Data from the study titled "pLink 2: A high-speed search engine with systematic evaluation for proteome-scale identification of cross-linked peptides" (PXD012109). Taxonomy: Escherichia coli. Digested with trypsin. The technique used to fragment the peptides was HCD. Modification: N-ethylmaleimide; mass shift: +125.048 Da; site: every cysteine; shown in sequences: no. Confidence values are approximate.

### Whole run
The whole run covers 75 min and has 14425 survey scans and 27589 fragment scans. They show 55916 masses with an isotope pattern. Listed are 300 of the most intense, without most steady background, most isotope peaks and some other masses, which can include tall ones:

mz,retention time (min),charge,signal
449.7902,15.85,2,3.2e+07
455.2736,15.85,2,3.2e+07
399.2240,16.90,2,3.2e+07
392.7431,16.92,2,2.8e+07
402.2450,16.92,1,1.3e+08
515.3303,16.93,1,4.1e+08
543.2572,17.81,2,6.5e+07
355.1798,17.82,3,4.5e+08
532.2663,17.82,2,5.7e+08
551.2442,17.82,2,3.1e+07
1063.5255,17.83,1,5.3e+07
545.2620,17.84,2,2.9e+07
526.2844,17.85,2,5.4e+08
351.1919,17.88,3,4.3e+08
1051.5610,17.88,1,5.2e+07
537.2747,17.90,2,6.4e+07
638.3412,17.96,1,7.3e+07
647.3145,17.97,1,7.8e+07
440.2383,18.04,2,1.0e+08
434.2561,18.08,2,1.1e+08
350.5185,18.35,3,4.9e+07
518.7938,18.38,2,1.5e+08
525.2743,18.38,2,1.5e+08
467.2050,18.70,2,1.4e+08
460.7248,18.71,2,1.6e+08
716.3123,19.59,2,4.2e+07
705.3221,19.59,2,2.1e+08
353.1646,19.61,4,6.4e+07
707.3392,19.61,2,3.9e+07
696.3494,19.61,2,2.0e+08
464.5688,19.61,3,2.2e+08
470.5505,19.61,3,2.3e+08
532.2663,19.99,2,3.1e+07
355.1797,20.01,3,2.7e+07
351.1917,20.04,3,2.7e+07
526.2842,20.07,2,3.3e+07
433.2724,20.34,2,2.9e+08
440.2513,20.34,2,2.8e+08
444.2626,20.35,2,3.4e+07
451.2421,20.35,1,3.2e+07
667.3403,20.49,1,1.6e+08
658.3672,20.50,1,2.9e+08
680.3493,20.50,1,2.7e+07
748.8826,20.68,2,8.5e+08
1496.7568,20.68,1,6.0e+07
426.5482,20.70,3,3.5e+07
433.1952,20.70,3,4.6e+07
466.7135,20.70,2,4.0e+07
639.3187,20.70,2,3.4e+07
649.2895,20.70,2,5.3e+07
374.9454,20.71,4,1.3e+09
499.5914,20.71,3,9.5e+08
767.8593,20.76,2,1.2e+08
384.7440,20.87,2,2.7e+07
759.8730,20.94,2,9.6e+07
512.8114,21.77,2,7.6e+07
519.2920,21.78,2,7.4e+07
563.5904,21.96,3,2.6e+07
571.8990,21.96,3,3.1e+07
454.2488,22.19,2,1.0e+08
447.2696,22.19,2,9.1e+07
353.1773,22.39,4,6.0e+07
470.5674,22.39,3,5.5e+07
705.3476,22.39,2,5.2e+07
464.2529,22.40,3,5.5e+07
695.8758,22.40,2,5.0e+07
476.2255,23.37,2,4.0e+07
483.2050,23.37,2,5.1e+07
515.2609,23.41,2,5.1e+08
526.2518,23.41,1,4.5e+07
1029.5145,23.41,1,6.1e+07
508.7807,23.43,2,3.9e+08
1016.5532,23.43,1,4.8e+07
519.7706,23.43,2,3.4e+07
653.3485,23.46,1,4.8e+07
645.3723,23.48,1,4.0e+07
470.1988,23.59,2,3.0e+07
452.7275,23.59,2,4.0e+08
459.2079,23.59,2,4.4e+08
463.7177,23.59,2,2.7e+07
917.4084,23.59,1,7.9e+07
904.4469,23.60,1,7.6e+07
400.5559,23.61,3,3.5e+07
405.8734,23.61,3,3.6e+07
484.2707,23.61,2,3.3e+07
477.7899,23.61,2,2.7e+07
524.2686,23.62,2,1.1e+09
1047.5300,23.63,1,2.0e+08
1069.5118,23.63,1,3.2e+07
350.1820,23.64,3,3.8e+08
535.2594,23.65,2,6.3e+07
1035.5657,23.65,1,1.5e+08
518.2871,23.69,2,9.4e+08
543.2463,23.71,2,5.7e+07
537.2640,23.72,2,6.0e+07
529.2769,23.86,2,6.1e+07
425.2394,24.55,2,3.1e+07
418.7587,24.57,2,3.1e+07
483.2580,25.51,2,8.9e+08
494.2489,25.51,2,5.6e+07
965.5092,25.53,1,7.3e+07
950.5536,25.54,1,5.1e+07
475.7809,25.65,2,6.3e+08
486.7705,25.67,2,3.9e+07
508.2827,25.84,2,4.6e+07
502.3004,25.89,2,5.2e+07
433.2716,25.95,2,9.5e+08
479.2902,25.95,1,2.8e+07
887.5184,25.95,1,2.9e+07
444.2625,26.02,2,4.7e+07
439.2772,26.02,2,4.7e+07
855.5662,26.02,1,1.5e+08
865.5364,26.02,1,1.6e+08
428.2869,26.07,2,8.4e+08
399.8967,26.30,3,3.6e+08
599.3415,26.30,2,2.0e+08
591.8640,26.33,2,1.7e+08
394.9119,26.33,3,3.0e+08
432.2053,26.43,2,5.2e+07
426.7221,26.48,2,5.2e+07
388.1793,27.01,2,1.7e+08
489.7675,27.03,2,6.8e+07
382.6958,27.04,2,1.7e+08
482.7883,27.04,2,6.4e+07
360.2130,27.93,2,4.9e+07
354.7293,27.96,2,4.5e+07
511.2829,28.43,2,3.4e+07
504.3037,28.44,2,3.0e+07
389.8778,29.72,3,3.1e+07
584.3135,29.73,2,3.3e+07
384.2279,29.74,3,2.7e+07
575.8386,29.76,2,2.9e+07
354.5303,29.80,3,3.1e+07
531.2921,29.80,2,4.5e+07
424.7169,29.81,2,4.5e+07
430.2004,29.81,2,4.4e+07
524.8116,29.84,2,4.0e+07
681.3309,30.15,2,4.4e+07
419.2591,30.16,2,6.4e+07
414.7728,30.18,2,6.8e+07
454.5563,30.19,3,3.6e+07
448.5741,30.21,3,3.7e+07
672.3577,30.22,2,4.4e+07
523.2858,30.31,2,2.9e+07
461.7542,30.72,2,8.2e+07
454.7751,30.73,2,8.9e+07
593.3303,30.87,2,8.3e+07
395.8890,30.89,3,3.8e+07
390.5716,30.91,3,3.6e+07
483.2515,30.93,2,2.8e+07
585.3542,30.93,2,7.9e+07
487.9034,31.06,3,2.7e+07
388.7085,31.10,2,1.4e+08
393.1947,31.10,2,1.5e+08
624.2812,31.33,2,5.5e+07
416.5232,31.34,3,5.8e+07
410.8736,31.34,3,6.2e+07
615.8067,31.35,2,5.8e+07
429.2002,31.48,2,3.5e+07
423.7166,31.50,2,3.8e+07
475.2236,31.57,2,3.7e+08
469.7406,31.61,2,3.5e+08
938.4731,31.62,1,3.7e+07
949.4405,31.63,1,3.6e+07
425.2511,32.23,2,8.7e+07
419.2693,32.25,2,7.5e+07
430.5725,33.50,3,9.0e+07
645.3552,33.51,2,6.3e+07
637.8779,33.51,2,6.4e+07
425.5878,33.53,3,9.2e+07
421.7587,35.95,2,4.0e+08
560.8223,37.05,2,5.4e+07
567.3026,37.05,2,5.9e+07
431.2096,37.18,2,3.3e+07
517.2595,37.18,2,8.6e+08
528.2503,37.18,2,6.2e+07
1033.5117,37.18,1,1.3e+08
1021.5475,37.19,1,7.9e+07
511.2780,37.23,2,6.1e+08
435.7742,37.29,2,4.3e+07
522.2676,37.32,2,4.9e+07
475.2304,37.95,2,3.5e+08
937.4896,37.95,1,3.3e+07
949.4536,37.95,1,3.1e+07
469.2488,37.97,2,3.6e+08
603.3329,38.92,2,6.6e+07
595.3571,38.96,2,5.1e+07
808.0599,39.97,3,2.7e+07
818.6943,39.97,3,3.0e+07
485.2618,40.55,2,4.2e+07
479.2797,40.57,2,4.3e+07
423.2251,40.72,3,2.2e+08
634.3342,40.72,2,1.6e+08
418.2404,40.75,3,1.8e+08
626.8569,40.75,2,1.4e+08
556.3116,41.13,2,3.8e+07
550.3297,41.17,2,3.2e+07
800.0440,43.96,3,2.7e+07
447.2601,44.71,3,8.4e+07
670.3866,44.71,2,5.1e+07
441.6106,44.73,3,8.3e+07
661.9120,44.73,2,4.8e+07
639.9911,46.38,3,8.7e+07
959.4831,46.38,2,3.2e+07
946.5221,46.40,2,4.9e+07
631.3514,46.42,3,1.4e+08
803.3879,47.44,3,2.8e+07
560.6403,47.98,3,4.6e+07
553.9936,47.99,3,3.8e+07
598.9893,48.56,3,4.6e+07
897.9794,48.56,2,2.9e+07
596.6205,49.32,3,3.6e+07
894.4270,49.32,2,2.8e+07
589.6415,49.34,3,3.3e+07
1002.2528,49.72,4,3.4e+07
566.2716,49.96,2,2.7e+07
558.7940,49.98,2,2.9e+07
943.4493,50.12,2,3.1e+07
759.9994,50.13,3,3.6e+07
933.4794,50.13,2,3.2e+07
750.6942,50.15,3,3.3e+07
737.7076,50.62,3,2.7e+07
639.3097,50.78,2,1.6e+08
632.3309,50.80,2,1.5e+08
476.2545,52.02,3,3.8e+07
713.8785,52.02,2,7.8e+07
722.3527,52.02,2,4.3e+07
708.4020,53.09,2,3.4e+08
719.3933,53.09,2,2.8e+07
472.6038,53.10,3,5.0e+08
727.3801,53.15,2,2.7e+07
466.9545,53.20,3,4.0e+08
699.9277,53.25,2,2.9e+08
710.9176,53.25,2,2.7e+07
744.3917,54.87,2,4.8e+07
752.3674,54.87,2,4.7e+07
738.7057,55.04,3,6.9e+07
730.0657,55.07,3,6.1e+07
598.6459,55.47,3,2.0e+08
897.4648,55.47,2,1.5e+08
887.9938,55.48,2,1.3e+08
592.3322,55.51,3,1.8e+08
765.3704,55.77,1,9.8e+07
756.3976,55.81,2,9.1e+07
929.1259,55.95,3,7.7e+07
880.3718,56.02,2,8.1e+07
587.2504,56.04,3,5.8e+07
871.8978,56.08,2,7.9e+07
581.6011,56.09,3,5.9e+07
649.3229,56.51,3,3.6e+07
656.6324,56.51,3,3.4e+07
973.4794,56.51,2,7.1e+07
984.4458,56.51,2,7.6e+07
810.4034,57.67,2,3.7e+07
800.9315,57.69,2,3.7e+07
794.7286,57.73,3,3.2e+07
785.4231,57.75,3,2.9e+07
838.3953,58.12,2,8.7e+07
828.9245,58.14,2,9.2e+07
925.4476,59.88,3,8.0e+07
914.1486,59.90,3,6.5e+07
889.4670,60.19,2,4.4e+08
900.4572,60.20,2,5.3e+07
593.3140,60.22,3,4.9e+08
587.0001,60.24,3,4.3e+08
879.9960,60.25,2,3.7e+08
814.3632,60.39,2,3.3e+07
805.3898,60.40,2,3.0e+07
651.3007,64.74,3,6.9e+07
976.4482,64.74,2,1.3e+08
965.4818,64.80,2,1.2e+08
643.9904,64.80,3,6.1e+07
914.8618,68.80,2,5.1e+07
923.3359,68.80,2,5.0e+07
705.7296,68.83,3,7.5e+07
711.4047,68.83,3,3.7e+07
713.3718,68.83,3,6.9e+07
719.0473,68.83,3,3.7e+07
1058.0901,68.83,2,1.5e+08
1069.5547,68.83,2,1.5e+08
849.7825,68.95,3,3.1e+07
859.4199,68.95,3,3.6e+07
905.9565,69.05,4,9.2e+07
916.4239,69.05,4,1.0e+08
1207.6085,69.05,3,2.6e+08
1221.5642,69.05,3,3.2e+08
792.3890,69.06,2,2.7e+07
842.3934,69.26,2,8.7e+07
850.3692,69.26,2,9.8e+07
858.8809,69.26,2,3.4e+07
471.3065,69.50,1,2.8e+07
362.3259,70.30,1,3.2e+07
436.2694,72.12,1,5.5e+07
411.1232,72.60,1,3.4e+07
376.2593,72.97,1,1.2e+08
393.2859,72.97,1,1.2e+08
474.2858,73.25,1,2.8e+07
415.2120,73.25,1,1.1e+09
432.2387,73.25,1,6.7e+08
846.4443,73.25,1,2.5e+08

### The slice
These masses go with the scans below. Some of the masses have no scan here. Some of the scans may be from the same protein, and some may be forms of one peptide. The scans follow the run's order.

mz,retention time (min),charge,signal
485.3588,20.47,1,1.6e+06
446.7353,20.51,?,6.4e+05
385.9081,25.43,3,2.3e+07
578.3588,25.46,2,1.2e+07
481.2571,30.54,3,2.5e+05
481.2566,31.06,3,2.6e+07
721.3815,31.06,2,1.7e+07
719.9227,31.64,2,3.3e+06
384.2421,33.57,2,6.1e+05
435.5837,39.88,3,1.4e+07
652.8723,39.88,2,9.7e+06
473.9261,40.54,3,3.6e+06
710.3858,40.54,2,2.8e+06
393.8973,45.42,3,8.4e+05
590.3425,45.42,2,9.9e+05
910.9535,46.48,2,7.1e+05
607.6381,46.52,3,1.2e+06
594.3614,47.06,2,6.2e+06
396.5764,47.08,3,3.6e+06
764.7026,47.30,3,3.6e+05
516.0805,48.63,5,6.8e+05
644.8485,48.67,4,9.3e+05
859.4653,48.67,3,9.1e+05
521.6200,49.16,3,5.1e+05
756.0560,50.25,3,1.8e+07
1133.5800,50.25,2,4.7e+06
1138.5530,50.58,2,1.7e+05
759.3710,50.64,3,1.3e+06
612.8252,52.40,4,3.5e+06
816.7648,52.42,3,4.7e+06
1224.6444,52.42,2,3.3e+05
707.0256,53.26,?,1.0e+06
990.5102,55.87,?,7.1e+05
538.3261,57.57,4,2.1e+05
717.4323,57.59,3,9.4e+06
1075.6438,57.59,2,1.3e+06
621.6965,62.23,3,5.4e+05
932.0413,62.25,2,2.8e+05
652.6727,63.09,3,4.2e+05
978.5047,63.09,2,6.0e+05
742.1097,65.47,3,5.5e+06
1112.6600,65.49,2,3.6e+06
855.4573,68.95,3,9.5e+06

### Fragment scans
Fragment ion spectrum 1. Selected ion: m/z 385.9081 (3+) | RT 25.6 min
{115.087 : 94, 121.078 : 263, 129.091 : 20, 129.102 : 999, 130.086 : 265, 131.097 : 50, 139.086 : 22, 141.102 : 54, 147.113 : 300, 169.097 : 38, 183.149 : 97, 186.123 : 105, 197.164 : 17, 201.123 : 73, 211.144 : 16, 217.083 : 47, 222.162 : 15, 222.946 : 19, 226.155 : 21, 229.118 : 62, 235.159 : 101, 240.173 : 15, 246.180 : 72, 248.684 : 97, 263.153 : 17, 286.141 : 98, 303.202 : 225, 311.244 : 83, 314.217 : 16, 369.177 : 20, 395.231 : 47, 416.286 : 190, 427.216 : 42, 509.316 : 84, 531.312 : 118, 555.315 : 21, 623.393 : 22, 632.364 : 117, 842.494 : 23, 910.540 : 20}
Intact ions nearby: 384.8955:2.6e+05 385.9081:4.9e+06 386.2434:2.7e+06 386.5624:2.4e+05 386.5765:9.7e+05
Ion assignments:
y1-H2O 129.102
y1-NH3 130.086
y1 147.113
b2-NH3 169.097
b2 186.123
y2 246.180
int DLG 286.141
y3 303.202
b3 314.217
y4 416.286
int PITD 427.216
y5 531.312
y6 632.364
y8 842.494
b9 910.540
Suggested sequence: GKKPITDLGVK [99%]
From: Periplasmic oligopeptide-binding protein OppA (oppA, P23843)

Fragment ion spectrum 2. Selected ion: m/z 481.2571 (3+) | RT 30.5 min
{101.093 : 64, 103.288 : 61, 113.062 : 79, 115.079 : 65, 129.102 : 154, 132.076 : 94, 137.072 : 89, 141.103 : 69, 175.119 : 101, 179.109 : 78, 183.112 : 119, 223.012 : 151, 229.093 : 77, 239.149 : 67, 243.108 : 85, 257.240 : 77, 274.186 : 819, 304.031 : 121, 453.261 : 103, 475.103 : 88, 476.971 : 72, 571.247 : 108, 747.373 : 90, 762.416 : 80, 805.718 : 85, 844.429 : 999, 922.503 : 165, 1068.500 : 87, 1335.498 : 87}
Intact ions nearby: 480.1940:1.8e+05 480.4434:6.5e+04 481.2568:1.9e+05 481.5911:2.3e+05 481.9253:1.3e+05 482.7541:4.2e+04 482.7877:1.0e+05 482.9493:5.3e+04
Ion assignments:
y1 175.119
int NN 229.093
int NQ 243.108
y2 274.186
int PPFND 571.247
y6 747.373
y7 844.429
Suggested sequence: INNQKPPFNDVR [85%]
From: Periplasmic oligopeptide-binding protein OppA (oppA, P23843)

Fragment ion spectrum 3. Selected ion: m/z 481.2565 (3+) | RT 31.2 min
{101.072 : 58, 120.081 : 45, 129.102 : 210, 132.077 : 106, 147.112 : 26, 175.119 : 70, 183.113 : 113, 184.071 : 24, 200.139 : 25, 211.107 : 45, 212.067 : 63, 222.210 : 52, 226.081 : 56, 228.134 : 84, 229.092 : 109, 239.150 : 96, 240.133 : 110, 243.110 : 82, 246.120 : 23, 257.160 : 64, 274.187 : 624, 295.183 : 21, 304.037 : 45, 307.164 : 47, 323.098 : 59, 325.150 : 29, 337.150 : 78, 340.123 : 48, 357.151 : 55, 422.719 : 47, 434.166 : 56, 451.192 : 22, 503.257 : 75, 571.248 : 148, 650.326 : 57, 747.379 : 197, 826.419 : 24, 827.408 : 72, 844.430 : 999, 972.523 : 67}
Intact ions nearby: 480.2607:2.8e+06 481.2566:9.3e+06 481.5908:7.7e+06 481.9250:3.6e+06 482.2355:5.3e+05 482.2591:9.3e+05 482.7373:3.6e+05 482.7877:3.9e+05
Same precursor as scan 2. The peaks in common include scan 2's y1, y2, y6 and y7.
Ion assignments:
imm Q 101.072
imm F 120.081
y1 175.119
a2 200.139
b2-NH3 211.107
b2 228.134
int NN 229.092
int NQ 243.110
y2-NH3 257.160
y2 274.187
b3-NH3 325.150
int NNQ 357.151
y7++ 422.719
y4 503.257
int PPFND 571.248
y5 650.326
y6 747.379
y7-H2O 826.419
y7-NH3 827.408
y7 844.430
y8 972.523
Suggested sequence: INNQKPPFNDVR [99%]
From: Periplasmic oligopeptide-binding protein OppA (oppA, P23843)

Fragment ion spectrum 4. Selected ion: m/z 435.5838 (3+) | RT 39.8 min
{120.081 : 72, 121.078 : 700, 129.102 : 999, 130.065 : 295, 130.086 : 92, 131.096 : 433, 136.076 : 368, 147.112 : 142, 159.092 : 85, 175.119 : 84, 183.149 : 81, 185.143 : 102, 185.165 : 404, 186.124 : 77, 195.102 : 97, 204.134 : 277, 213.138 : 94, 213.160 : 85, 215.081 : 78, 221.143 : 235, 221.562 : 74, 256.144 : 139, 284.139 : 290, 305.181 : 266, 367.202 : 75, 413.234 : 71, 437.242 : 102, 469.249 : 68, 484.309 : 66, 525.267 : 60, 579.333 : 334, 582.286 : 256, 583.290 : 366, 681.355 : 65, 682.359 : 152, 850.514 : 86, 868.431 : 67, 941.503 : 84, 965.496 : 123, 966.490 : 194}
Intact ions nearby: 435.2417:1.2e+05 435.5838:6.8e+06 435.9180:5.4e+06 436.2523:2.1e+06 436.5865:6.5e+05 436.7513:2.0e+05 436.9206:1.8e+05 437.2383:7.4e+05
Ion assignments:
y1-H2O 129.102
y1-NH3 130.086
imm Y 136.076
y1 147.112
imm W 159.092
a2 185.165
y2-H2O 186.124
y2 204.134
b2 213.160
y3 305.181
y5 525.267
y6 582.286
y7 681.355
Suggested sequence: LVKPWVGGYTGK [99%]
From: Periplasmic oligopeptide-binding protein OppA (oppA, P23843)

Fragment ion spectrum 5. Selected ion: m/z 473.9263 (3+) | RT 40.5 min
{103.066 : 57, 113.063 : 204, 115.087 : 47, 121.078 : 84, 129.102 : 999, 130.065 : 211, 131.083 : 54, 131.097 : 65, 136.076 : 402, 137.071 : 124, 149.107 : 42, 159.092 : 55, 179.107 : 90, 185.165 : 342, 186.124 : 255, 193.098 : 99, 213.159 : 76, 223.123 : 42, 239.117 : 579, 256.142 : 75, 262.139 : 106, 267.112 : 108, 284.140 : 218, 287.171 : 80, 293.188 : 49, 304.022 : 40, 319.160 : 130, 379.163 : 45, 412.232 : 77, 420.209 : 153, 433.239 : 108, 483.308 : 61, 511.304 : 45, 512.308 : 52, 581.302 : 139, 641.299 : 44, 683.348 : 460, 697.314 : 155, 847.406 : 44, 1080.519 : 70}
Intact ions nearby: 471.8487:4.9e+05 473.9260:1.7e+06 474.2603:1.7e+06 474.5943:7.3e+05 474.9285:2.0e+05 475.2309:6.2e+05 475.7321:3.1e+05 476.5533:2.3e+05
Against scan 4, the neutral mass is about 115.03 Da heavier. The peaks in common include that scan's b2. Shifted by that mass: scan 4's y1 to 262.139 (y2 here), y2 to 319.160 (y3 here), y3 to 420.209 (y4 here), y6 to 697.314 (y7 here).
Ion assignments:
imm Y 136.076
imm W 159.092
a2 185.165
b2 213.159
y2 262.139
int TGK 287.171
y3 319.160
int GGYT 379.163
int KPW 412.232
y4 420.209
int VKPW 511.304
y7 697.314
Suggested sequence: LVKPWVGGYTGKD [90%]
From: Periplasmic oligopeptide-binding protein OppA (oppA, P23843)

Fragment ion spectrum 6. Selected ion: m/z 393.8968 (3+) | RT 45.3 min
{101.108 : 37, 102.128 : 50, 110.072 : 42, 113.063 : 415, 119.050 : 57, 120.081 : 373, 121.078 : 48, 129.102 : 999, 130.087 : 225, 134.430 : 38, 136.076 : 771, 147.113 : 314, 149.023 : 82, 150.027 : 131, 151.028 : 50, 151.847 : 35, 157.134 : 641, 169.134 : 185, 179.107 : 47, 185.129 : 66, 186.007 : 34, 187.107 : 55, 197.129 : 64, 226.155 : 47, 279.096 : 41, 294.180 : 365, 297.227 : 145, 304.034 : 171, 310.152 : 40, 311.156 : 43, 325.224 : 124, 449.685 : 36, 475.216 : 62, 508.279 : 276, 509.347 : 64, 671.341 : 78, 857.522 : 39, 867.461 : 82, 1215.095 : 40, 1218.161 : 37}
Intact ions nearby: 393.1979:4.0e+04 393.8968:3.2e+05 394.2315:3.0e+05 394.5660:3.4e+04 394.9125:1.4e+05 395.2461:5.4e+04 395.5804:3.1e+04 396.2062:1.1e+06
Ion assignments:
imm K 101.108
imm F 120.081
y1-H2O 129.102
y1-NH3 130.087
imm Y 136.076
y1 147.113
a2 157.134
b2 185.129
y3++ 197.129
int KP 226.155
int YD 279.096
y2 294.180
int KPV 325.224
int PVYD 475.216
y4 508.279
b5 509.347
y5 671.341
y7 867.461
Suggested sequence: AIKPVYDVFK [99%]
From: sn-glycerol-3-phosphate-binding periplasmic protein UgpB (ugpB, P0AG81)

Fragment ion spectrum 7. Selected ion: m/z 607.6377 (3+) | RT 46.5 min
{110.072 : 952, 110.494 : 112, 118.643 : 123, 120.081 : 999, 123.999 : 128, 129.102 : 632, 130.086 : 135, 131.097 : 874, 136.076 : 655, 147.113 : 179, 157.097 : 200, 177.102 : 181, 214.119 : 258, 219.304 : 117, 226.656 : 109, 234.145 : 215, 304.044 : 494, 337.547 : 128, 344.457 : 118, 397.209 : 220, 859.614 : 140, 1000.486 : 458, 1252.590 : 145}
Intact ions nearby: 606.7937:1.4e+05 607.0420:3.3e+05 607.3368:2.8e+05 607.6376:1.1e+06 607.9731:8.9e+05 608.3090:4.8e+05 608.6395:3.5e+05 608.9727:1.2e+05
Ion assignments:
imm H 110.072
imm F 120.081
a2 129.102
y1-NH3 130.086
imm Y 136.076
y1 147.113
b2 157.097
b3 214.119
y2 234.145
y3 397.209
Suggested sequence: VGGFPLHNPQDYVYSK [90%]
From: Probable deoxycholate-binding periplasmic protein YgiS (ygiS, Q46863)

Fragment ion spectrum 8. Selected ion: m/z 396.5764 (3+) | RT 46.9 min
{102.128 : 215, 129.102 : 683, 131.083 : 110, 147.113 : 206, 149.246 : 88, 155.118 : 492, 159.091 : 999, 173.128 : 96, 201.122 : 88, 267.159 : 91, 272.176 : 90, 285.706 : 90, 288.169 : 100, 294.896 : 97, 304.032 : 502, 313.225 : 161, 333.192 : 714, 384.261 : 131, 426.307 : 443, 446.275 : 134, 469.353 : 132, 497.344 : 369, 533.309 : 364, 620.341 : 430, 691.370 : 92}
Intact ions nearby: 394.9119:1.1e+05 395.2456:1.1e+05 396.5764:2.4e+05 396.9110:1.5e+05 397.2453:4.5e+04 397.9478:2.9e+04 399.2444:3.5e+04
Ion assignments:
y1-H2O 129.102
y1 147.113
imm W 159.091
int SL-CO 173.128
int SL 201.122
y4++ 267.159
b3 313.225
y2 333.192
b4 426.307
y3 446.275
a5 469.353
b5 497.344
y4 533.309
y5 620.341
y6 691.370
Suggested sequence: KLAIAASSLWK [99%]
From: Periplasmic oligopeptide-binding protein OppA (oppA, P23843)

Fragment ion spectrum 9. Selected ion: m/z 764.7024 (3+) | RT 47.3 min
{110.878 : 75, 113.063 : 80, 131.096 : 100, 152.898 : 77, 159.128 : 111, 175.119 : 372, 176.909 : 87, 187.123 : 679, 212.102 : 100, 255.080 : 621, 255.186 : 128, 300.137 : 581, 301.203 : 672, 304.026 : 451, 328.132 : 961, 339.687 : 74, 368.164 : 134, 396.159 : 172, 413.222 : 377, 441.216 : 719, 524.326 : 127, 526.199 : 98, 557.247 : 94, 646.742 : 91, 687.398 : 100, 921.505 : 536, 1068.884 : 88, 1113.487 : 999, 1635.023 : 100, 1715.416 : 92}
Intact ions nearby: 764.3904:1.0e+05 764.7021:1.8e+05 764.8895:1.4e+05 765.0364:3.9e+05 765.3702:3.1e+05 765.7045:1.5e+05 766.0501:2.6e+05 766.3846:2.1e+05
Ion assignments:
y1 175.119
int PN 212.102
a2 300.137
b2 328.132
a3 413.222
b3 441.216
y4 524.326
y5 687.398
y7 921.505
Suggested sequence: CVIVPNDQM[+15.9949]ETPHYHVLR [90%]
From: Ribonuclease E (rne, P21513)

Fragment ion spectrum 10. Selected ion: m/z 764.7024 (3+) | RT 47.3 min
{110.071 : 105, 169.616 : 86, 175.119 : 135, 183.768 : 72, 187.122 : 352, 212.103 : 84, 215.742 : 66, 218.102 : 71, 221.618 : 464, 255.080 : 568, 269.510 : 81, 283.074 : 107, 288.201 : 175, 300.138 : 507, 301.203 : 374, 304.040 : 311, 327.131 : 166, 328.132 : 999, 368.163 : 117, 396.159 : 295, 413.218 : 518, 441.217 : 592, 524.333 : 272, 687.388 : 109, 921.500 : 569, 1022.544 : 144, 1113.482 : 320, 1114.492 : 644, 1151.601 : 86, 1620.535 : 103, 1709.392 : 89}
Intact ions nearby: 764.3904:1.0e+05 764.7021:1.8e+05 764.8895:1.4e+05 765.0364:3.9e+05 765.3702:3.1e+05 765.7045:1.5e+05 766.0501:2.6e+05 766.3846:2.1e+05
The same precursor as scan 9 and at about the same time. The peaks in common include that scan's b2, b3, y1, y4, y5 and y7.
Ion assignments:
imm H 110.071
y1 175.119
int PN 212.103
y2 288.201
a2 300.138
int PND 327.131
b2 328.132
a3 413.218
b3 441.217
y4 524.333
y5 687.388
y7 921.500
y8 1022.544
y9 1151.601
Suggested sequence: CVIVPNDQM[+15.9949]ETPHYHVLR [98%]
From: Ribonuclease E (rne, P21513)

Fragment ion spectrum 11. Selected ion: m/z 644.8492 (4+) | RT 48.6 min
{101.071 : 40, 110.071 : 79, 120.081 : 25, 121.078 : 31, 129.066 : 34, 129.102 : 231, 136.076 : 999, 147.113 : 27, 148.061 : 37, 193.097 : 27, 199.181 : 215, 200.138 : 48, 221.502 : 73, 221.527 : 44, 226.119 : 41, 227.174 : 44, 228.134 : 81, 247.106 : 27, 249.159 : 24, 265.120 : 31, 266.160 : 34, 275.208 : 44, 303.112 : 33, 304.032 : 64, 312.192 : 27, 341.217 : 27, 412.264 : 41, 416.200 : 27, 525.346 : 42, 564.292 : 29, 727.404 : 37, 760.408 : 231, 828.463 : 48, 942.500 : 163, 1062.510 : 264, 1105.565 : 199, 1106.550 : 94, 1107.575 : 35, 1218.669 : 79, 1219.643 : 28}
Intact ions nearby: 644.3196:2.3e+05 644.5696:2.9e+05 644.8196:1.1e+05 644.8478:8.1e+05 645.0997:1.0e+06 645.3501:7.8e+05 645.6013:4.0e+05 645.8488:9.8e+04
Ion assignments:
a2 101.071
imm H 110.071
b2 129.066
y1-H2O 129.102
imm Y 136.076
y1 147.113
int LL-CO 199.181
int IN-CO 200.138
int LL 227.174
int IN 228.134
int YT-H2O 247.106
int YT 265.120
int HK 266.160
y2 275.208
int PLT 312.192
int INL 341.217
y3 412.264
y4 525.346
y6 727.404
y7 828.463
y8 942.500
y9 1105.565
y10 1218.669
Suggested sequence: AGYTADKPLTINLLYNTSDLHKK [90%]
From: Periplasmic oligopeptide-binding protein OppA (oppA, P23843)

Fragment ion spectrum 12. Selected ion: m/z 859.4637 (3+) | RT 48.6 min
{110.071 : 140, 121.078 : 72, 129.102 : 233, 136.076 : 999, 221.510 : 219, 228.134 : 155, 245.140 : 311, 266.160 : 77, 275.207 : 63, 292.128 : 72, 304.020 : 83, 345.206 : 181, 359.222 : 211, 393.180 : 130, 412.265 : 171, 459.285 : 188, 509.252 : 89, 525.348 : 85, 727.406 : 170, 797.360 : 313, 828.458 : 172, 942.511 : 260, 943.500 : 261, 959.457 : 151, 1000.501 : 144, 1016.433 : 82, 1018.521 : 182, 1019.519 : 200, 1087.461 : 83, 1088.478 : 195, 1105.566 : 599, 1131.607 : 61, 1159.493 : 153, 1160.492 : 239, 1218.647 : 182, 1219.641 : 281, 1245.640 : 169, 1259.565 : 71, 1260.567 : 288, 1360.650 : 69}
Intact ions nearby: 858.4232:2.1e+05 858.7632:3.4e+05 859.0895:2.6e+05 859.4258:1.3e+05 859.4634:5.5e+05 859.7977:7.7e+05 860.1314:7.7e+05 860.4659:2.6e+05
The same neutral mass as scan 11, in a different charge state and at about the same time. The peaks in common include that scan's y2, y3, y4, y6, y7, y8, y9 and y10.
Ion assignments:
imm H 110.071
y1-H2O 129.102
imm Y 136.076
int IN 228.134
int HK 266.160
y2 275.207
b3 292.128
b4 393.180
y3 412.265
y4 525.348
y6 727.406
y7 828.458
y8 942.511
b10-H2O 1000.501
b10 1018.521
b10 isotope 1019.519
y9 1105.566
b11 1131.607
y10 1218.647
b12 1245.640
Suggested sequence: AGYTADKPLTINLLYNTSDLHKK [99%]
From: Periplasmic oligopeptide-binding protein OppA (oppA, P23843)

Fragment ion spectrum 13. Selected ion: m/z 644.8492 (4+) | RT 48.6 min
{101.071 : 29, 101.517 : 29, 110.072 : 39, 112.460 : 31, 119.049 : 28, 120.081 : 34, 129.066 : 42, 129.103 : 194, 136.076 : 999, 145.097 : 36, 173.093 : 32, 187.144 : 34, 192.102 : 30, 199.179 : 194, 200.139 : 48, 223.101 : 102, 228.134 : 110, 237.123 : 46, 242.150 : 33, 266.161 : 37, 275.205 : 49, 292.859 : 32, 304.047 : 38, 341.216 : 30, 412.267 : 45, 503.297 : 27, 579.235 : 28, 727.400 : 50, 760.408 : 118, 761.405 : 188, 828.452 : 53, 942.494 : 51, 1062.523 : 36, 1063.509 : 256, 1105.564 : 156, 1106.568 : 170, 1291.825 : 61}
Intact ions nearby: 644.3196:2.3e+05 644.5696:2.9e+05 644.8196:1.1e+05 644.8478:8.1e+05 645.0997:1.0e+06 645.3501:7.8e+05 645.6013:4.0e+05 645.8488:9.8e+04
The same precursor as scan 11 and at about the same time. Recurring here: that scan's b2, y2, y3, y6, y7, y8 and y9.
Ion assignments:
a2 101.071
imm H 110.072
b2 129.066
y1-H2O 129.103
imm Y 136.076
int TA-CO 145.097
int TA 173.093
int IN-CO 200.139
int IN 228.134
int HK 266.161
y2 275.205
int INL 341.216
y3 412.267
b6 579.235
y6 727.400
y7 828.452
y8 942.494
y9 1105.564
y9 isotope 1106.568
Suggested sequence: AGYTADKPLTINLLYNTSDLHKK [90%]
From: Periplasmic oligopeptide-binding protein OppA (oppA, P23843)

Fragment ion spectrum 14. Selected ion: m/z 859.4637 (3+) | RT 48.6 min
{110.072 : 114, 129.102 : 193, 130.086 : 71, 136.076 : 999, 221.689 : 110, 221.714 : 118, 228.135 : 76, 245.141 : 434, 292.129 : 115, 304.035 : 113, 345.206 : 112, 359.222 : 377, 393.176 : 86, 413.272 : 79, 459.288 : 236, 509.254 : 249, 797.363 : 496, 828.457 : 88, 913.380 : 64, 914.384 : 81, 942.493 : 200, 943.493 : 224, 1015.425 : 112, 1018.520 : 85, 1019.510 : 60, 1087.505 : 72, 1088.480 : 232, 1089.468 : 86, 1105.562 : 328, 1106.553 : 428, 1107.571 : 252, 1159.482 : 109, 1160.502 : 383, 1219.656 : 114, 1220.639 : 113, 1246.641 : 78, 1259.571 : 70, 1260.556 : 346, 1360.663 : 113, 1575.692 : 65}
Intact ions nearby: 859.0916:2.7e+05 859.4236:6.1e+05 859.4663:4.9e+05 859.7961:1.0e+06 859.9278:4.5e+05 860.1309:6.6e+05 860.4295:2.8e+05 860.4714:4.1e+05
The same precursor as scan 12 and at about the same time. Shared peaks include scan 12's b3, b4, b10, y7, y8 and y9.
Ion assignments:
imm H 110.072
y1-H2O 129.102
y1-NH3 130.086
imm Y 136.076
b3 292.129
b4 393.176
y7 828.457
y8 942.493
y8 isotope 943.493
b10 1018.520
y9 1105.562
Suggested sequence: AGYTADKPLTINLLYNTSDLHKK [90%]
From: Periplasmic oligopeptide-binding protein OppA (oppA, P23843)

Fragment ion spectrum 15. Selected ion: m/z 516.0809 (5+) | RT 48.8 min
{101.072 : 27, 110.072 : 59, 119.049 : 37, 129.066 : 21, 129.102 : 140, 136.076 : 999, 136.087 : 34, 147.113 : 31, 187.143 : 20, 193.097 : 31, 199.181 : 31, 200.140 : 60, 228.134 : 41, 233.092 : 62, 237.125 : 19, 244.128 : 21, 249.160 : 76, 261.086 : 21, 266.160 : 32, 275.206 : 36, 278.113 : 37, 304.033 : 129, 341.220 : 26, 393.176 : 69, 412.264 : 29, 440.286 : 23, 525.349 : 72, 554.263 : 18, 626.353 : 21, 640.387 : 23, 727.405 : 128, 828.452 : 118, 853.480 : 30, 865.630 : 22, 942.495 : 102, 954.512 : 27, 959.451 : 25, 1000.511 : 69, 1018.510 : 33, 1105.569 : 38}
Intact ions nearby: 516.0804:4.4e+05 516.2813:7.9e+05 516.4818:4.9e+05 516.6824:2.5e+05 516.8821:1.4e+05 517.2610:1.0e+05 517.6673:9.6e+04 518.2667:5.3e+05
Same neutral mass as scan 11, at another charge and at about the same time. The peaks in common include scan 11's y1, y2, y3, y4, y6, y7, y8 and y9.
Ion assignments:
a2 101.072
imm H 110.072
b2 129.066
y1-H2O 129.102
imm Y 136.076
y1 147.113
int IN-CO 200.140
int IN 228.134
int DK 244.128
int HK 266.160
y2 275.206
int YN 278.113
b4 393.176
y3 412.264
int KPLT 440.286
y4 525.349
y6 727.405
y7 828.452
y8 942.495
b10-H2O 1000.511
b10 1018.510
y9 1105.569
Suggested sequence: AGYTADKPLTINLLYNTSDLHKK [99%]
From: Periplasmic oligopeptide-binding protein OppA (oppA, P23843)

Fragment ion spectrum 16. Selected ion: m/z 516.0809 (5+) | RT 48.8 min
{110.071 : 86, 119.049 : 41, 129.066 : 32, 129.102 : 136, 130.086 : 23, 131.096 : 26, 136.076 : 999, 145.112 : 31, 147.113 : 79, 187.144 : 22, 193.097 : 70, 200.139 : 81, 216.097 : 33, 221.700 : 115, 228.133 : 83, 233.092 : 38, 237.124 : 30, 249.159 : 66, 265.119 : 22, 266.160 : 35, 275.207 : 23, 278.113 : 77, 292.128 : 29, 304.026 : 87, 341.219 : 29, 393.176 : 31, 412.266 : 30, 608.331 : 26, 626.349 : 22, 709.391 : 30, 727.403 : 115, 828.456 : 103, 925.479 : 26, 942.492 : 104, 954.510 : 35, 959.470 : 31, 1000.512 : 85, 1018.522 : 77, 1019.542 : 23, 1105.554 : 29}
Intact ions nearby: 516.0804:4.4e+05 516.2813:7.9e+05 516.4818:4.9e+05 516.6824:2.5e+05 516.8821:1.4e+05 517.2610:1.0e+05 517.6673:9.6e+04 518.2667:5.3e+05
Same precursor as scan 15 and at about the same time. Recurring here: scan 15's b10, y1, y2, y3, y6, y7, y8 and y9.
Ion assignments:
imm H 110.071
b2 129.066
y1-H2O 129.102
y1-NH3 130.086
imm Y 136.076
y1 147.113
int IN-CO 200.139
int NT 216.097
int IN 228.133
int YT-CO 237.124
int YT 265.119
int HK 266.160
y2 275.207
int YN 278.113
b3 292.128
int INL 341.219
b4 393.176
y3 412.266
y6-H2O 709.391
y6 727.403
y7 828.456
b17++ 925.479
y8 942.492
b10-H2O 1000.512
b10 1018.522
y9 1105.554
Suggested sequence: AGYTADKPLTINLLYNTSDLHKK [99%]
From: Periplasmic oligopeptide-binding protein OppA (oppA, P23843)

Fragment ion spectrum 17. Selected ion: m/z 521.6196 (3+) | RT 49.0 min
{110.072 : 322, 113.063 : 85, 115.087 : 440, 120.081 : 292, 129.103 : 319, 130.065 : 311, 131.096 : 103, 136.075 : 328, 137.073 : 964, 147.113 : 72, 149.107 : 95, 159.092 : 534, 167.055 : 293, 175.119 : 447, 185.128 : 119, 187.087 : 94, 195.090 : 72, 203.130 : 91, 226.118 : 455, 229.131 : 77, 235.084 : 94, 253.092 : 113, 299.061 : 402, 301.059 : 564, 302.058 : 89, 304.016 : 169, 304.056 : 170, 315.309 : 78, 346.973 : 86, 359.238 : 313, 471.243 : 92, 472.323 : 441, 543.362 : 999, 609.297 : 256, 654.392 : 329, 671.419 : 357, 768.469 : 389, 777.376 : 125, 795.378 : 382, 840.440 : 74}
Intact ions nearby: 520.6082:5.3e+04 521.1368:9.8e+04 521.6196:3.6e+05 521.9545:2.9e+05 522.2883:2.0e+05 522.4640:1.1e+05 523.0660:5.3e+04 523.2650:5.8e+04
Ion assignments:
imm H 110.072
a2 129.103
imm W 159.092
y1 175.119
int AL 185.128
int PQ 226.118
y2-NH3 229.131
int HD 253.092
y3 359.238
y4 472.323
y5 543.362
b6 609.297
y6-NH3 654.392
y6 671.419
y7 768.469
b7-H2O 777.376
b7 795.378
Suggested sequence: GVVHDTWPQALIAR [99%]
From: PTS system galactitol-specific EIIA component (gatA, P69814)

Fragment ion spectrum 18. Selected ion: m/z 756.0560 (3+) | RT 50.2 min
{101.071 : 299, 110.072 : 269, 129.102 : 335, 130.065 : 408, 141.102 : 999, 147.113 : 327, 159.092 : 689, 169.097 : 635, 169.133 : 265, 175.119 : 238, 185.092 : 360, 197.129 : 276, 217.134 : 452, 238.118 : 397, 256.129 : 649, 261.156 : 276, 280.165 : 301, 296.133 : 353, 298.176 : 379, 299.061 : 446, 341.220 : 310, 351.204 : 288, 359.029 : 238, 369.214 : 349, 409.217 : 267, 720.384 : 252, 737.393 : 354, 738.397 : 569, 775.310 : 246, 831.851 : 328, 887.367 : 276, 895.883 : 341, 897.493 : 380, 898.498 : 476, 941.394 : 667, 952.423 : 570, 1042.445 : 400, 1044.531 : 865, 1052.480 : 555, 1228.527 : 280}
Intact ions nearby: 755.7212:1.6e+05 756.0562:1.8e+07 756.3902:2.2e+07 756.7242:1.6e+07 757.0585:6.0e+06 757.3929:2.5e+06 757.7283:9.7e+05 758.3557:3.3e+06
Ion assignments:
imm Q 101.071
imm H 110.072
y1-H2O 129.102
y1 147.113
y2 261.156
b3 296.133
b4 409.217
b7 737.393
Suggested sequence: TGHLLSQPFNSSTPVLYYNK [90%]
From: sn-glycerol-3-phosphate-binding periplasmic protein UgpB (ugpB, P0AG81)

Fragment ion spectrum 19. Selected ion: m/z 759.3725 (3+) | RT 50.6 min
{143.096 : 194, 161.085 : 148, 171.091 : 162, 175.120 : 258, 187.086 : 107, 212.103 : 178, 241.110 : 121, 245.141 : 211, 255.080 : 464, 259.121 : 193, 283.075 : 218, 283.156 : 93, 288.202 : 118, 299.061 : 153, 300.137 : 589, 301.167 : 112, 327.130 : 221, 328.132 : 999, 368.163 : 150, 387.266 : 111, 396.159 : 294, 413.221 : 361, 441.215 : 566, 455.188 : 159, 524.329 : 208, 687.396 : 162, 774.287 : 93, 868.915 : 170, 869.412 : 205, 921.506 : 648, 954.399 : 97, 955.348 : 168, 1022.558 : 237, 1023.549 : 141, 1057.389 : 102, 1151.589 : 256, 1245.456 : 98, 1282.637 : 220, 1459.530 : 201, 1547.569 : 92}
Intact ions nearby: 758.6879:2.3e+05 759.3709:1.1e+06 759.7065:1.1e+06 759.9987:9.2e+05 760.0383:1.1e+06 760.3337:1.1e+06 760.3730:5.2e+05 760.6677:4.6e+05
Against scan 9, the neutral mass is about 15.99 Da lighter. The peaks in common include scan 9's b2, b3, y1, y4, y5 and y7.
Ion assignments:
y1 175.120
int PN 212.103
y2 288.202
a2 300.137
int PND 327.130
b2 328.132
y3 387.266
a3 413.221
b3 441.215
int PNDQ 455.188
y4 524.329
y5 687.396
y14++ 868.915
y14++ isotope 869.412
y7 921.506
y8 1022.558
y9 1151.589
y10 1282.637
Suggested sequence: CVIVPNDQMETPHYHVLR [99%]
From: Ribonuclease E (rne, P21513)

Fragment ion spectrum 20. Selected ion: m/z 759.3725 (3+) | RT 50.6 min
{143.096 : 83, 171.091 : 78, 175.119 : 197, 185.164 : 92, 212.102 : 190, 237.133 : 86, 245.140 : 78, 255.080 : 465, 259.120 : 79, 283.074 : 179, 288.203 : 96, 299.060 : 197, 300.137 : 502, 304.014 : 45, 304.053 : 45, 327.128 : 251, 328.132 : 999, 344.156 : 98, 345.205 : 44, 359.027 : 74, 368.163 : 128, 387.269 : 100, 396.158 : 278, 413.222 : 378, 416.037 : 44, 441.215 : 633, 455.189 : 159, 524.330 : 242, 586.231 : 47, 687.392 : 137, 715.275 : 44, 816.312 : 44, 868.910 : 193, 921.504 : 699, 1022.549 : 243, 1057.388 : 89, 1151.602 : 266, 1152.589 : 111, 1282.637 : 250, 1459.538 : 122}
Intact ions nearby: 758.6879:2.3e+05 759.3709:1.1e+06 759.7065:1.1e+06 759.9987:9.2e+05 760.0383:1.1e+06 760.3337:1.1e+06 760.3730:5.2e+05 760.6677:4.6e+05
Same precursor as scan 19 and at about the same time. Shared peaks include that scan's y3, y4, y5, y7, y8, y9, y10 and y14++.
Ion assignments:
y1 175.119
int PN 212.102
int HV 237.133
y2 288.203
a2 300.137
int PND 327.128
b2 328.132
y3 387.269
a3 413.222
b3 441.215
int PNDQ 455.189
y4 524.330
int PNDQM 586.231
y5 687.392
int PNDQME 715.275
y14++ 868.910
y7 921.504
y8 1022.549
y9 1151.602
y10 1282.637
Suggested sequence: CVIVPNDQMETPHYHVLR [99%]
From: Ribonuclease E (rne, P21513)

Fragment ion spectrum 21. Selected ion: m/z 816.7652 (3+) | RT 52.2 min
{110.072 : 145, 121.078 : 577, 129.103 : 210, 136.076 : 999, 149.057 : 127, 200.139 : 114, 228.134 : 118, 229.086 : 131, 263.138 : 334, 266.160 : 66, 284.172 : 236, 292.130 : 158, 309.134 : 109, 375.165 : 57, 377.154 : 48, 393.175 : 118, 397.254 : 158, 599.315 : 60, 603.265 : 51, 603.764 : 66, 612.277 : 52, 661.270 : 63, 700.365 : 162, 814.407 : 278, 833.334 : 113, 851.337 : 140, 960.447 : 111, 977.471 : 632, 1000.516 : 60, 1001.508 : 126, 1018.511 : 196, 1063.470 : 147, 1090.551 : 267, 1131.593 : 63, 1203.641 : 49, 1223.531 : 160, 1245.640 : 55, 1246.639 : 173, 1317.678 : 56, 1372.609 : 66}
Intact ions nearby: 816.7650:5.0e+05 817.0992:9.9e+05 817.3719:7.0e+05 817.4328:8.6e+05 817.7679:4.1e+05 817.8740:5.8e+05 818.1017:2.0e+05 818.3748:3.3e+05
Compared with scan 11, the neutral mass is about 128.09 Da lighter. Moved by the same mass: that scan's y3 to 284.172 (y2 here), y4 to 397.254 (y3 here), y6 to 599.315 (y5 here), y7 to 700.365 (y6 here), y8 to 814.407 (y7 here).
Ion assignments:
imm H 110.072
y1-H2O 129.103
imm Y 136.076
int IN-CO 200.139
int IN 228.134
y2-H2O 266.160
y2 284.172
b3 292.130
b4-H2O 375.165
b4 393.175
y3 397.254
y5 599.315
y6 700.365
y7 814.407
y8-NH3 960.447
y8 977.471
b10-H2O 1000.516
b10-NH3 1001.508
b10 1018.511
y9 1090.551
b11 1131.593
y10 1203.641
b12 1245.640
y11 1317.678
Suggested sequence: AGYTADKPLTINLLYNTSDLHK [99%]
From: Periplasmic oligopeptide-binding protein OppA (oppA, P23843)

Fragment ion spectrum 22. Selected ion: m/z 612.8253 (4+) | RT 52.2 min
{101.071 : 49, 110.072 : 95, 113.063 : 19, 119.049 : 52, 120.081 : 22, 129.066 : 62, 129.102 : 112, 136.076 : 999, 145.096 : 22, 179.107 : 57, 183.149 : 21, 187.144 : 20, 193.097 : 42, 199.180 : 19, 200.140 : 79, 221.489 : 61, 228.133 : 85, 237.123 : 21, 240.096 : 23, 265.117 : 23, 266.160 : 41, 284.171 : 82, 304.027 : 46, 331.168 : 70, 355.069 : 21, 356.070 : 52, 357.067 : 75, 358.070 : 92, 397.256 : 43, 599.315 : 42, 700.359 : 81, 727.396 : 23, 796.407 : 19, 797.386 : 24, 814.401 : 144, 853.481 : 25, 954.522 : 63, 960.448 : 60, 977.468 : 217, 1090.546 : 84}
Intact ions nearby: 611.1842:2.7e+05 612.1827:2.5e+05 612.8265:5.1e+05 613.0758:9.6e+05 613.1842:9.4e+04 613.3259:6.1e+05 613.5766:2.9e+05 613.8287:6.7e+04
The same neutral mass as scan 21, in a different charge state and at about the same time. Recurring here: scan 21's y2, y3, y5, y6, y7, y8 and y9.
Ion assignments:
a2 101.071
imm H 110.072
b2 129.066
y1-H2O 129.102
imm Y 136.076
int IN-CO 200.140
int IN 228.133
int YT-CO 237.123
int YT 265.117
y2-H2O 266.160
y2 284.171
y3 397.256
y5 599.315
y6 700.359
b14-H2O++ 727.396
y7-H2O 796.407
y7-NH3 797.386
y7 814.401
y8-NH3 960.448
y8 977.468
y9 1090.546
Suggested sequence: AGYTADKPLTINLLYNTSDLHK [90%]
From: Periplasmic oligopeptide-binding protein OppA (oppA, P23843)

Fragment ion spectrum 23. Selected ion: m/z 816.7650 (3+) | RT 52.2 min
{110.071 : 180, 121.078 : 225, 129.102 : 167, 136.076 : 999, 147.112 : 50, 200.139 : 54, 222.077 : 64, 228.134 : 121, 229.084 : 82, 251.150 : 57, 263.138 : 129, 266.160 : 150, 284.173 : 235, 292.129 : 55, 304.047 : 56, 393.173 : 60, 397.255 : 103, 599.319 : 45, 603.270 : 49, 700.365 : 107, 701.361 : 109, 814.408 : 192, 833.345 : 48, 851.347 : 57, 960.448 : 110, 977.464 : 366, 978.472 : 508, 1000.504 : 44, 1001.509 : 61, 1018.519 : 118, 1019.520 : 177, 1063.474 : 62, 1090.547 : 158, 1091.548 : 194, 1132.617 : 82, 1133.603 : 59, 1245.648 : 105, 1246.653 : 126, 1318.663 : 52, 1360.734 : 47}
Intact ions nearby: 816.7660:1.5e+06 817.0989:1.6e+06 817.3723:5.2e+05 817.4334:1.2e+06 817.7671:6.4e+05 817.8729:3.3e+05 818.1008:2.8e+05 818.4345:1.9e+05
The same precursor as scan 21 and at about the same time. Recurring here: scan 21's b12, y2, y3, y5, y6, y7, y8 and y9.
Ion assignments:
imm H 110.071
y1-H2O 129.102
imm Y 136.076
y1 147.112
int IN-CO 200.139
int IN 228.134
int LH 251.150
y2-H2O 266.160
y2 284.173
b3 292.129
b4 393.173
y3 397.255
y5 599.319
y6 700.365
y7 814.408
y8-NH3 960.448
y8 977.464
b10-H2O 1000.504
b10-NH3 1001.509
b10 1018.519
y9 1090.547
y9 isotope 1091.548
b12 1245.648
b12 isotope 1246.653
Suggested sequence: AGYTADKPLTINLLYNTSDLHK [99%]
From: Periplasmic oligopeptide-binding protein OppA (oppA, P23843)

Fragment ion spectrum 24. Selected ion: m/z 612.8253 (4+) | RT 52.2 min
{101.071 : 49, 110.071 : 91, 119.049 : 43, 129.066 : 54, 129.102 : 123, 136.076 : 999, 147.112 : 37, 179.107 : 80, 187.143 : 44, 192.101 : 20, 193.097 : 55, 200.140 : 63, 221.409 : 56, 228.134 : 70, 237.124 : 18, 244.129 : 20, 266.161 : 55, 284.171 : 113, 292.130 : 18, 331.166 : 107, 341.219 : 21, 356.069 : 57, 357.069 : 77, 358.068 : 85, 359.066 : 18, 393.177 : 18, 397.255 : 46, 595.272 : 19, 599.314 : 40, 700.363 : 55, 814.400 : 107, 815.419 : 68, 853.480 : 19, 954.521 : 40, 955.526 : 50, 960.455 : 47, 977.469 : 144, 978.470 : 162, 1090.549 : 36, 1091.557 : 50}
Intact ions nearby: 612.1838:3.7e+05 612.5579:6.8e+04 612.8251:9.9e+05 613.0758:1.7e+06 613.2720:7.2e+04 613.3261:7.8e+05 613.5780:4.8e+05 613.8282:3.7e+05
The same precursor as scan 22 and at about the same time. Recurring here: that scan's b2, y2, y3, y5, y6, y7, y8 and y9.
Ion assignments:
a2 101.071
imm H 110.071
b2 129.066
y1-H2O 129.102
imm Y 136.076
y1 147.112
int IN-CO 200.140
int IN 228.134
int DK 244.129
y2-H2O 266.161
y2 284.171
b3 292.130
int INL 341.219
b4 393.177
y3 397.255
y5 599.314
y6 700.363
y7 814.400
y8 977.469
y8 isotope 978.470
y9 1090.549
Suggested sequence: AGYTADKPLTINLLYNTSDLHK [99%]
From: Periplasmic oligopeptide-binding protein OppA (oppA, P23843)

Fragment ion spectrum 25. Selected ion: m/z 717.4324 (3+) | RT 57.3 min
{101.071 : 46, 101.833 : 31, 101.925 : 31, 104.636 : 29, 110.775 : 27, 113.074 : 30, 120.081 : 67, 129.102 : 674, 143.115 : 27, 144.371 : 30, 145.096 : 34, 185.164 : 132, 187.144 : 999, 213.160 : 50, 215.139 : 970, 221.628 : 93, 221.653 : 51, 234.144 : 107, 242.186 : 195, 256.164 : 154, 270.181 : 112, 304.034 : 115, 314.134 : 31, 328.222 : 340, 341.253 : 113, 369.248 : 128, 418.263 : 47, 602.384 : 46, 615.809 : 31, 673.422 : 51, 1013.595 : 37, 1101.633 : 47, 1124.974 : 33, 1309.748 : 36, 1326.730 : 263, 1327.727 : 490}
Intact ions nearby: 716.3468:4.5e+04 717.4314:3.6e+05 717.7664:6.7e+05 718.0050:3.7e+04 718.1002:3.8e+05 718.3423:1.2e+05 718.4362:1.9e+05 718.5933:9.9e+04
Ion assignments:
y1-H2O 129.102
int LV-CO 185.164
a2 187.144
int LV 213.160
b2 215.139
y2 234.144
int IK 242.186
int VGV 256.164
int LVG 270.181
int PES 314.134
b3 328.222
int VIK 341.253
int LVGV 369.248
y4 418.263
y6 602.384
y7 673.422
y11 1013.595
y14 1326.730
Suggested sequence: TLLVGVIKPESPATAAAILASK [90%]
From: Thiol:disulfide interchange protein DsbG (dsbG, P58320)

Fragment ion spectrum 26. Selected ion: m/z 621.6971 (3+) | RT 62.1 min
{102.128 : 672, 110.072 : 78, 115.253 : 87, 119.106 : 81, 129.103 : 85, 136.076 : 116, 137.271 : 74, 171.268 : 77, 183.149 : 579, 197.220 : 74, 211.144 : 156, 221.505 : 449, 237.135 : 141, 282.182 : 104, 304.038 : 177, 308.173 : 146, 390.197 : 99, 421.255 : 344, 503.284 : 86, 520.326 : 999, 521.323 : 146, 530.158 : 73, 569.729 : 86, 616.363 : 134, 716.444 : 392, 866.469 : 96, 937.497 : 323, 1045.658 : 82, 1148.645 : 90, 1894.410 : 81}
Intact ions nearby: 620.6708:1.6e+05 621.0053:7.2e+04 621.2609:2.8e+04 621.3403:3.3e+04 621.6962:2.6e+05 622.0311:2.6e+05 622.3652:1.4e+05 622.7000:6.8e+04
Ion assignments:
imm H 110.072
y1-H2O 129.103
imm Y 136.076
int PI-CO 183.149
int PI 211.144
b2 237.135
int PIA 282.182
b3 308.173
y3 390.197
b4 421.255
y4 503.284
b5 520.326
y5 616.363
b7 716.444
y7 866.469
y8 937.497
Suggested sequence: VHAIVPVPIASYLLNEK [99%]
From: Ribonuclease E (rne, P21513)

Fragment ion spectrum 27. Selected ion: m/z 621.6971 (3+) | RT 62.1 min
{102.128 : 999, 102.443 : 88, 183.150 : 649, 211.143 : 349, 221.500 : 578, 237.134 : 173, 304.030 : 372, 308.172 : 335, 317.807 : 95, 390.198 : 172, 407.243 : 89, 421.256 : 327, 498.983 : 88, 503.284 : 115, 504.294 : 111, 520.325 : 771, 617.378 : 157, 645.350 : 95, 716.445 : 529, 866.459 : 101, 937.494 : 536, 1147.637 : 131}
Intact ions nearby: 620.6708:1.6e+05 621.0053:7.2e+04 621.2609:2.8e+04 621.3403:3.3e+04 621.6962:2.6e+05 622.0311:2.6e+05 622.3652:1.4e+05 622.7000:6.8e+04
The same precursor as scan 26 and at about the same time. Shared peaks include scan 26's b3, b4, b5, b7, y3, y4, y7 and y8.
Ion assignments:
int PI-CO 183.150
int PI 211.143
b2 237.134
b3 308.172
y3 390.198
b4 421.256
y4 503.284
b5 520.325
b6 617.378
b7 716.445
y7 866.459
y8 937.494
y10 1147.637
Suggested sequence: VHAIVPVPIASYLLNEK [99%]
From: Ribonuclease E (rne, P21513)

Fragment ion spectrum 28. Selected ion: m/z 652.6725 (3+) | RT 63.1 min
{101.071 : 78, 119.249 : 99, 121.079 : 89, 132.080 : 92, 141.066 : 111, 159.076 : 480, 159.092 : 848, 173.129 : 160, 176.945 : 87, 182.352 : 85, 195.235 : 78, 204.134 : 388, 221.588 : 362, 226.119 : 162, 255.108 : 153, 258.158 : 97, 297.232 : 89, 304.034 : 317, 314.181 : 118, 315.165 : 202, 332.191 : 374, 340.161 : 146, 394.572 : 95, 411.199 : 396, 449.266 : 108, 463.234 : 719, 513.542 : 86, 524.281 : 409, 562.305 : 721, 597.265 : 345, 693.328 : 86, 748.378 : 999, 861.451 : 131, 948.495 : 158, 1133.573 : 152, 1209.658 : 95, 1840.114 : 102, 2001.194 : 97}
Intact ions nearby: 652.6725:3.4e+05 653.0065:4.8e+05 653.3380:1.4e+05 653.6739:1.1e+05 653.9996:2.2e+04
Ion assignments:
imm Q 101.071
a2 159.076
imm W 159.092
y2 204.134
int PQ 226.119
y3-H2O 314.181
y3-NH3 315.165
y3 332.191
int PQN 340.161
int APQN 411.199
y4 463.234
int PQNAI 524.281
y5 562.305
b6 597.265
b7-NH3 693.328
y6 748.378
y8 948.495
y11 1133.573
Suggested sequence: DAPQNAIIGGASLWVMQGK [99%]
From: sn-glycerol-3-phosphate-binding periplasmic protein UgpB (ugpB, P0AG81)

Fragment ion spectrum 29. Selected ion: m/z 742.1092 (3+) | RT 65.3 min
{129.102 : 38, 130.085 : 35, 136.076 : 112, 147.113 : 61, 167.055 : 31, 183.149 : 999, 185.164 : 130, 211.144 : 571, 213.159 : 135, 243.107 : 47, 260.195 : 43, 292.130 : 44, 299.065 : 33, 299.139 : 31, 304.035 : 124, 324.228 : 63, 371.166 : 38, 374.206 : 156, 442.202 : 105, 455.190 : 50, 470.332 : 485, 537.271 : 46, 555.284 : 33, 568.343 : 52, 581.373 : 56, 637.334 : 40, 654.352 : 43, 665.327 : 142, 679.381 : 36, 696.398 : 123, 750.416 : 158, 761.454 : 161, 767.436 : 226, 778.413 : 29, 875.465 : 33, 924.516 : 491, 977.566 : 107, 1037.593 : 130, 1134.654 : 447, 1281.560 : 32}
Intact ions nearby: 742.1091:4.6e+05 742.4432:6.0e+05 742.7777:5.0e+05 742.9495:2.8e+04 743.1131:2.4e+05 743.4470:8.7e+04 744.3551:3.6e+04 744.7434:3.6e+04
Ion assignments:
y1-H2O 129.102
y1-NH3 130.085
imm Y 136.076
y1 147.113
int PL-CO 183.149
a2 185.164
int PL 211.144
b2 213.159
int NQ 243.107
y2 260.195
int YQ 292.130
int PLI 324.228
int NQQ 371.166
int PIY 374.206
int NQQA 442.202
int YYQ 455.190
y4 470.332
int PIYY 537.271
b5 568.343
int PIYYQ 665.327
b6-NH3 679.381
b6 696.398
b7-NH3 750.416
y6 761.454
b7 767.436
y7 924.516
b9 977.566
y8 1037.593
y9 1134.654
Suggested sequence: VIINQQAPLIPIYYQPLIK [99%]
From: Probable deoxycholate-binding periplasmic protein YgiS (ygiS, Q46863)

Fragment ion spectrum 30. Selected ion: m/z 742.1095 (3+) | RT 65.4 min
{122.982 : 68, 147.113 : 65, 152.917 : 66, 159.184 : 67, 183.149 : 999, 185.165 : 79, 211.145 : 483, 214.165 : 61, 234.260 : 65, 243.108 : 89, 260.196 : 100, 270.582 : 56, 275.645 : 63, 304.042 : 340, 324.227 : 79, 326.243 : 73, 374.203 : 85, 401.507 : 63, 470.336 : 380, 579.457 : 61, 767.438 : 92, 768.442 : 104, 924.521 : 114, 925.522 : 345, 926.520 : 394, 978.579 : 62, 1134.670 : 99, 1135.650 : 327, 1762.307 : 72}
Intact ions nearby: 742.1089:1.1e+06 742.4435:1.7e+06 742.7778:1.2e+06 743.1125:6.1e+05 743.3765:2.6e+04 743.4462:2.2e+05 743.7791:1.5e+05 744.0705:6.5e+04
The same precursor as scan 29 and at about the same time. Shared peaks include scan 29's b7, y1, y2, y4, y7 and y9.
Ion assignments:
y1 147.113
a2 185.165
y2 260.196
int PLI 324.227
b3 326.243
y4 470.336
b7 767.438
y7 924.521
y9 1134.670
Suggested sequence: VIINQQAPLIPIYYQPLIK [90%]
From: Probable deoxycholate-binding periplasmic protein YgiS (ygiS, Q46863)

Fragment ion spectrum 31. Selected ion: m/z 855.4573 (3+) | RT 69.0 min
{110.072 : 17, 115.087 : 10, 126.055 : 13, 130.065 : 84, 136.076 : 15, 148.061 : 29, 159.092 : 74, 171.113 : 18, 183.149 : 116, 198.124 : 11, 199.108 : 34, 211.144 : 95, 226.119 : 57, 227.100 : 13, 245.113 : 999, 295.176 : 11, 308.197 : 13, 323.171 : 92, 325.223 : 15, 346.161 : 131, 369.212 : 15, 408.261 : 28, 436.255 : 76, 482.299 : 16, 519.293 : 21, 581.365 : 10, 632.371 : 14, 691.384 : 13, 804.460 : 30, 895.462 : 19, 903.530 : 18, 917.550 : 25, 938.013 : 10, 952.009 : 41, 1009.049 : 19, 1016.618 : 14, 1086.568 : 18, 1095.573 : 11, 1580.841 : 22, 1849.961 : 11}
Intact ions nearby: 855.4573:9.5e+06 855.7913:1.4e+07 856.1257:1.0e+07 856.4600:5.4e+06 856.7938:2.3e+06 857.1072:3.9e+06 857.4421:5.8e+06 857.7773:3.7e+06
Ion assignments: no ion series assigned
Suggested sequence: no peptide assigned

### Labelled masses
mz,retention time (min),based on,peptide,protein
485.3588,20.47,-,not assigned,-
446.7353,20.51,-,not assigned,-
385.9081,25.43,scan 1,GKKPITDLGVK,oppA
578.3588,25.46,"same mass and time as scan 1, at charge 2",GKKPITDLGVK,oppA
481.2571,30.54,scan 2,INNQKPPFNDVR,oppA
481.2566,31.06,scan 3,INNQKPPFNDVR,oppA
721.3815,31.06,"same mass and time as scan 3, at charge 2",INNQKPPFNDVR,oppA
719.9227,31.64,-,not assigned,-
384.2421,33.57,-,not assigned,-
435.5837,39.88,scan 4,LVKPWVGGYTGK,oppA
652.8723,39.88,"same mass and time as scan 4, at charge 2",LVKPWVGGYTGK,oppA
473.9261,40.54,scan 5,LVKPWVGGYTGKD,oppA
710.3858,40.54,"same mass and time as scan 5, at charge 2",LVKPWVGGYTGKD,oppA
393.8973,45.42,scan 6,AIKPVYDVFK,ugpB
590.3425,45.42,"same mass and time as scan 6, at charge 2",AIKPVYDVFK,ugpB
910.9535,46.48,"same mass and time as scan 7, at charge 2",VGGFPLHNPQDYVYSK,ygiS
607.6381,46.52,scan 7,VGGFPLHNPQDYVYSK,ygiS
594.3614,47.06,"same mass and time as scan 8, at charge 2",KLAIAASSLWK,oppA
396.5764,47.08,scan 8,KLAIAASSLWK,oppA
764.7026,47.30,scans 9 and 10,CVIVPNDQM[+15.9949]ETPHYHVLR,rne
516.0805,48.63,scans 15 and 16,AGYTADKPLTINLLYNTSDLHKK,oppA
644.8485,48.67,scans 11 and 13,AGYTADKPLTINLLYNTSDLHKK,oppA
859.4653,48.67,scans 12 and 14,AGYTADKPLTINLLYNTSDLHKK,oppA
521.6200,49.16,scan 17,GVVHDTWPQALIAR,gatA
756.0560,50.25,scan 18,TGHLLSQPFNSSTPVLYYNK,ugpB
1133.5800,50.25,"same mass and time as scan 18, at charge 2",TGHLLSQPFNSSTPVLYYNK,ugpB
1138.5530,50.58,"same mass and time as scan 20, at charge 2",CVIVPNDQMETPHYHVLR,rne
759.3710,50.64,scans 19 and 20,CVIVPNDQMETPHYHVLR,rne
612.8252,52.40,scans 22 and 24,AGYTADKPLTINLLYNTSDLHK,oppA
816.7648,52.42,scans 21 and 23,AGYTADKPLTINLLYNTSDLHK,oppA
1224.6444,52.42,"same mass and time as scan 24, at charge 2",AGYTADKPLTINLLYNTSDLHK,oppA
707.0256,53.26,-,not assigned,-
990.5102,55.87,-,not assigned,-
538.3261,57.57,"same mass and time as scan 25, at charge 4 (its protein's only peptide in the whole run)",TLLVGVIKPESPATAAAILASK,dsbG (rests on one peptide)
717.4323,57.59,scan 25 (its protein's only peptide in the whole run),TLLVGVIKPESPATAAAILASK,dsbG (rests on one peptide)
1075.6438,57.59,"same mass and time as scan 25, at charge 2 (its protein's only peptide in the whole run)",TLLVGVIKPESPATAAAILASK,dsbG (rests on one peptide)
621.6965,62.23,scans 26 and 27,VHAIVPVPIASYLLNEK,rne
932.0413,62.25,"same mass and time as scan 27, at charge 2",VHAIVPVPIASYLLNEK,rne
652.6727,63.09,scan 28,DAPQNAIIGGASLWVMQGK,ugpB
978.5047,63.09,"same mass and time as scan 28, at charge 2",DAPQNAIIGGASLWVMQGK,ugpB
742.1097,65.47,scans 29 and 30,VIINQQAPLIPIYYQPLIK,ygiS
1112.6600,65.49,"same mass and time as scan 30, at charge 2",VIINQQAPLIPIYYQPLIK,ygiS
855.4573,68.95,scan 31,not assigned,-

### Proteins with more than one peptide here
- Scans 1, 2, 3, 4, 5, 8, 11, 12, 13, 14, 15, 16, 21, 22, 23 and 24: 7 peptides of Periplasmic oligopeptide-binding protein OppA (oppA, P23843). These scans cover residues 153-163, 303-314, 377-409 and 516-528 of its 543 residues.
- Scans 6, 18 and 28: 3 peptides of sn-glycerol-3-phosphate-binding periplasmic protein UgpB (ugpB, P0AG81). These scans cover residues 100-109, 133-152 and 298-316 of its 438 residues.
- Scans 7, 29 and 30: 2 peptides of Probable deoxycholate-binding periplasmic protein YgiS (ygiS, Q46863). These scans cover residues 489-507 and 513-528 of its 535 residues.
- Scans 9, 10, 19, 20, 26 and 27: 2 peptides of Ribonuclease E (rne, P21513). These scans cover residues 439-455 and 471-488 of its 1061 residues.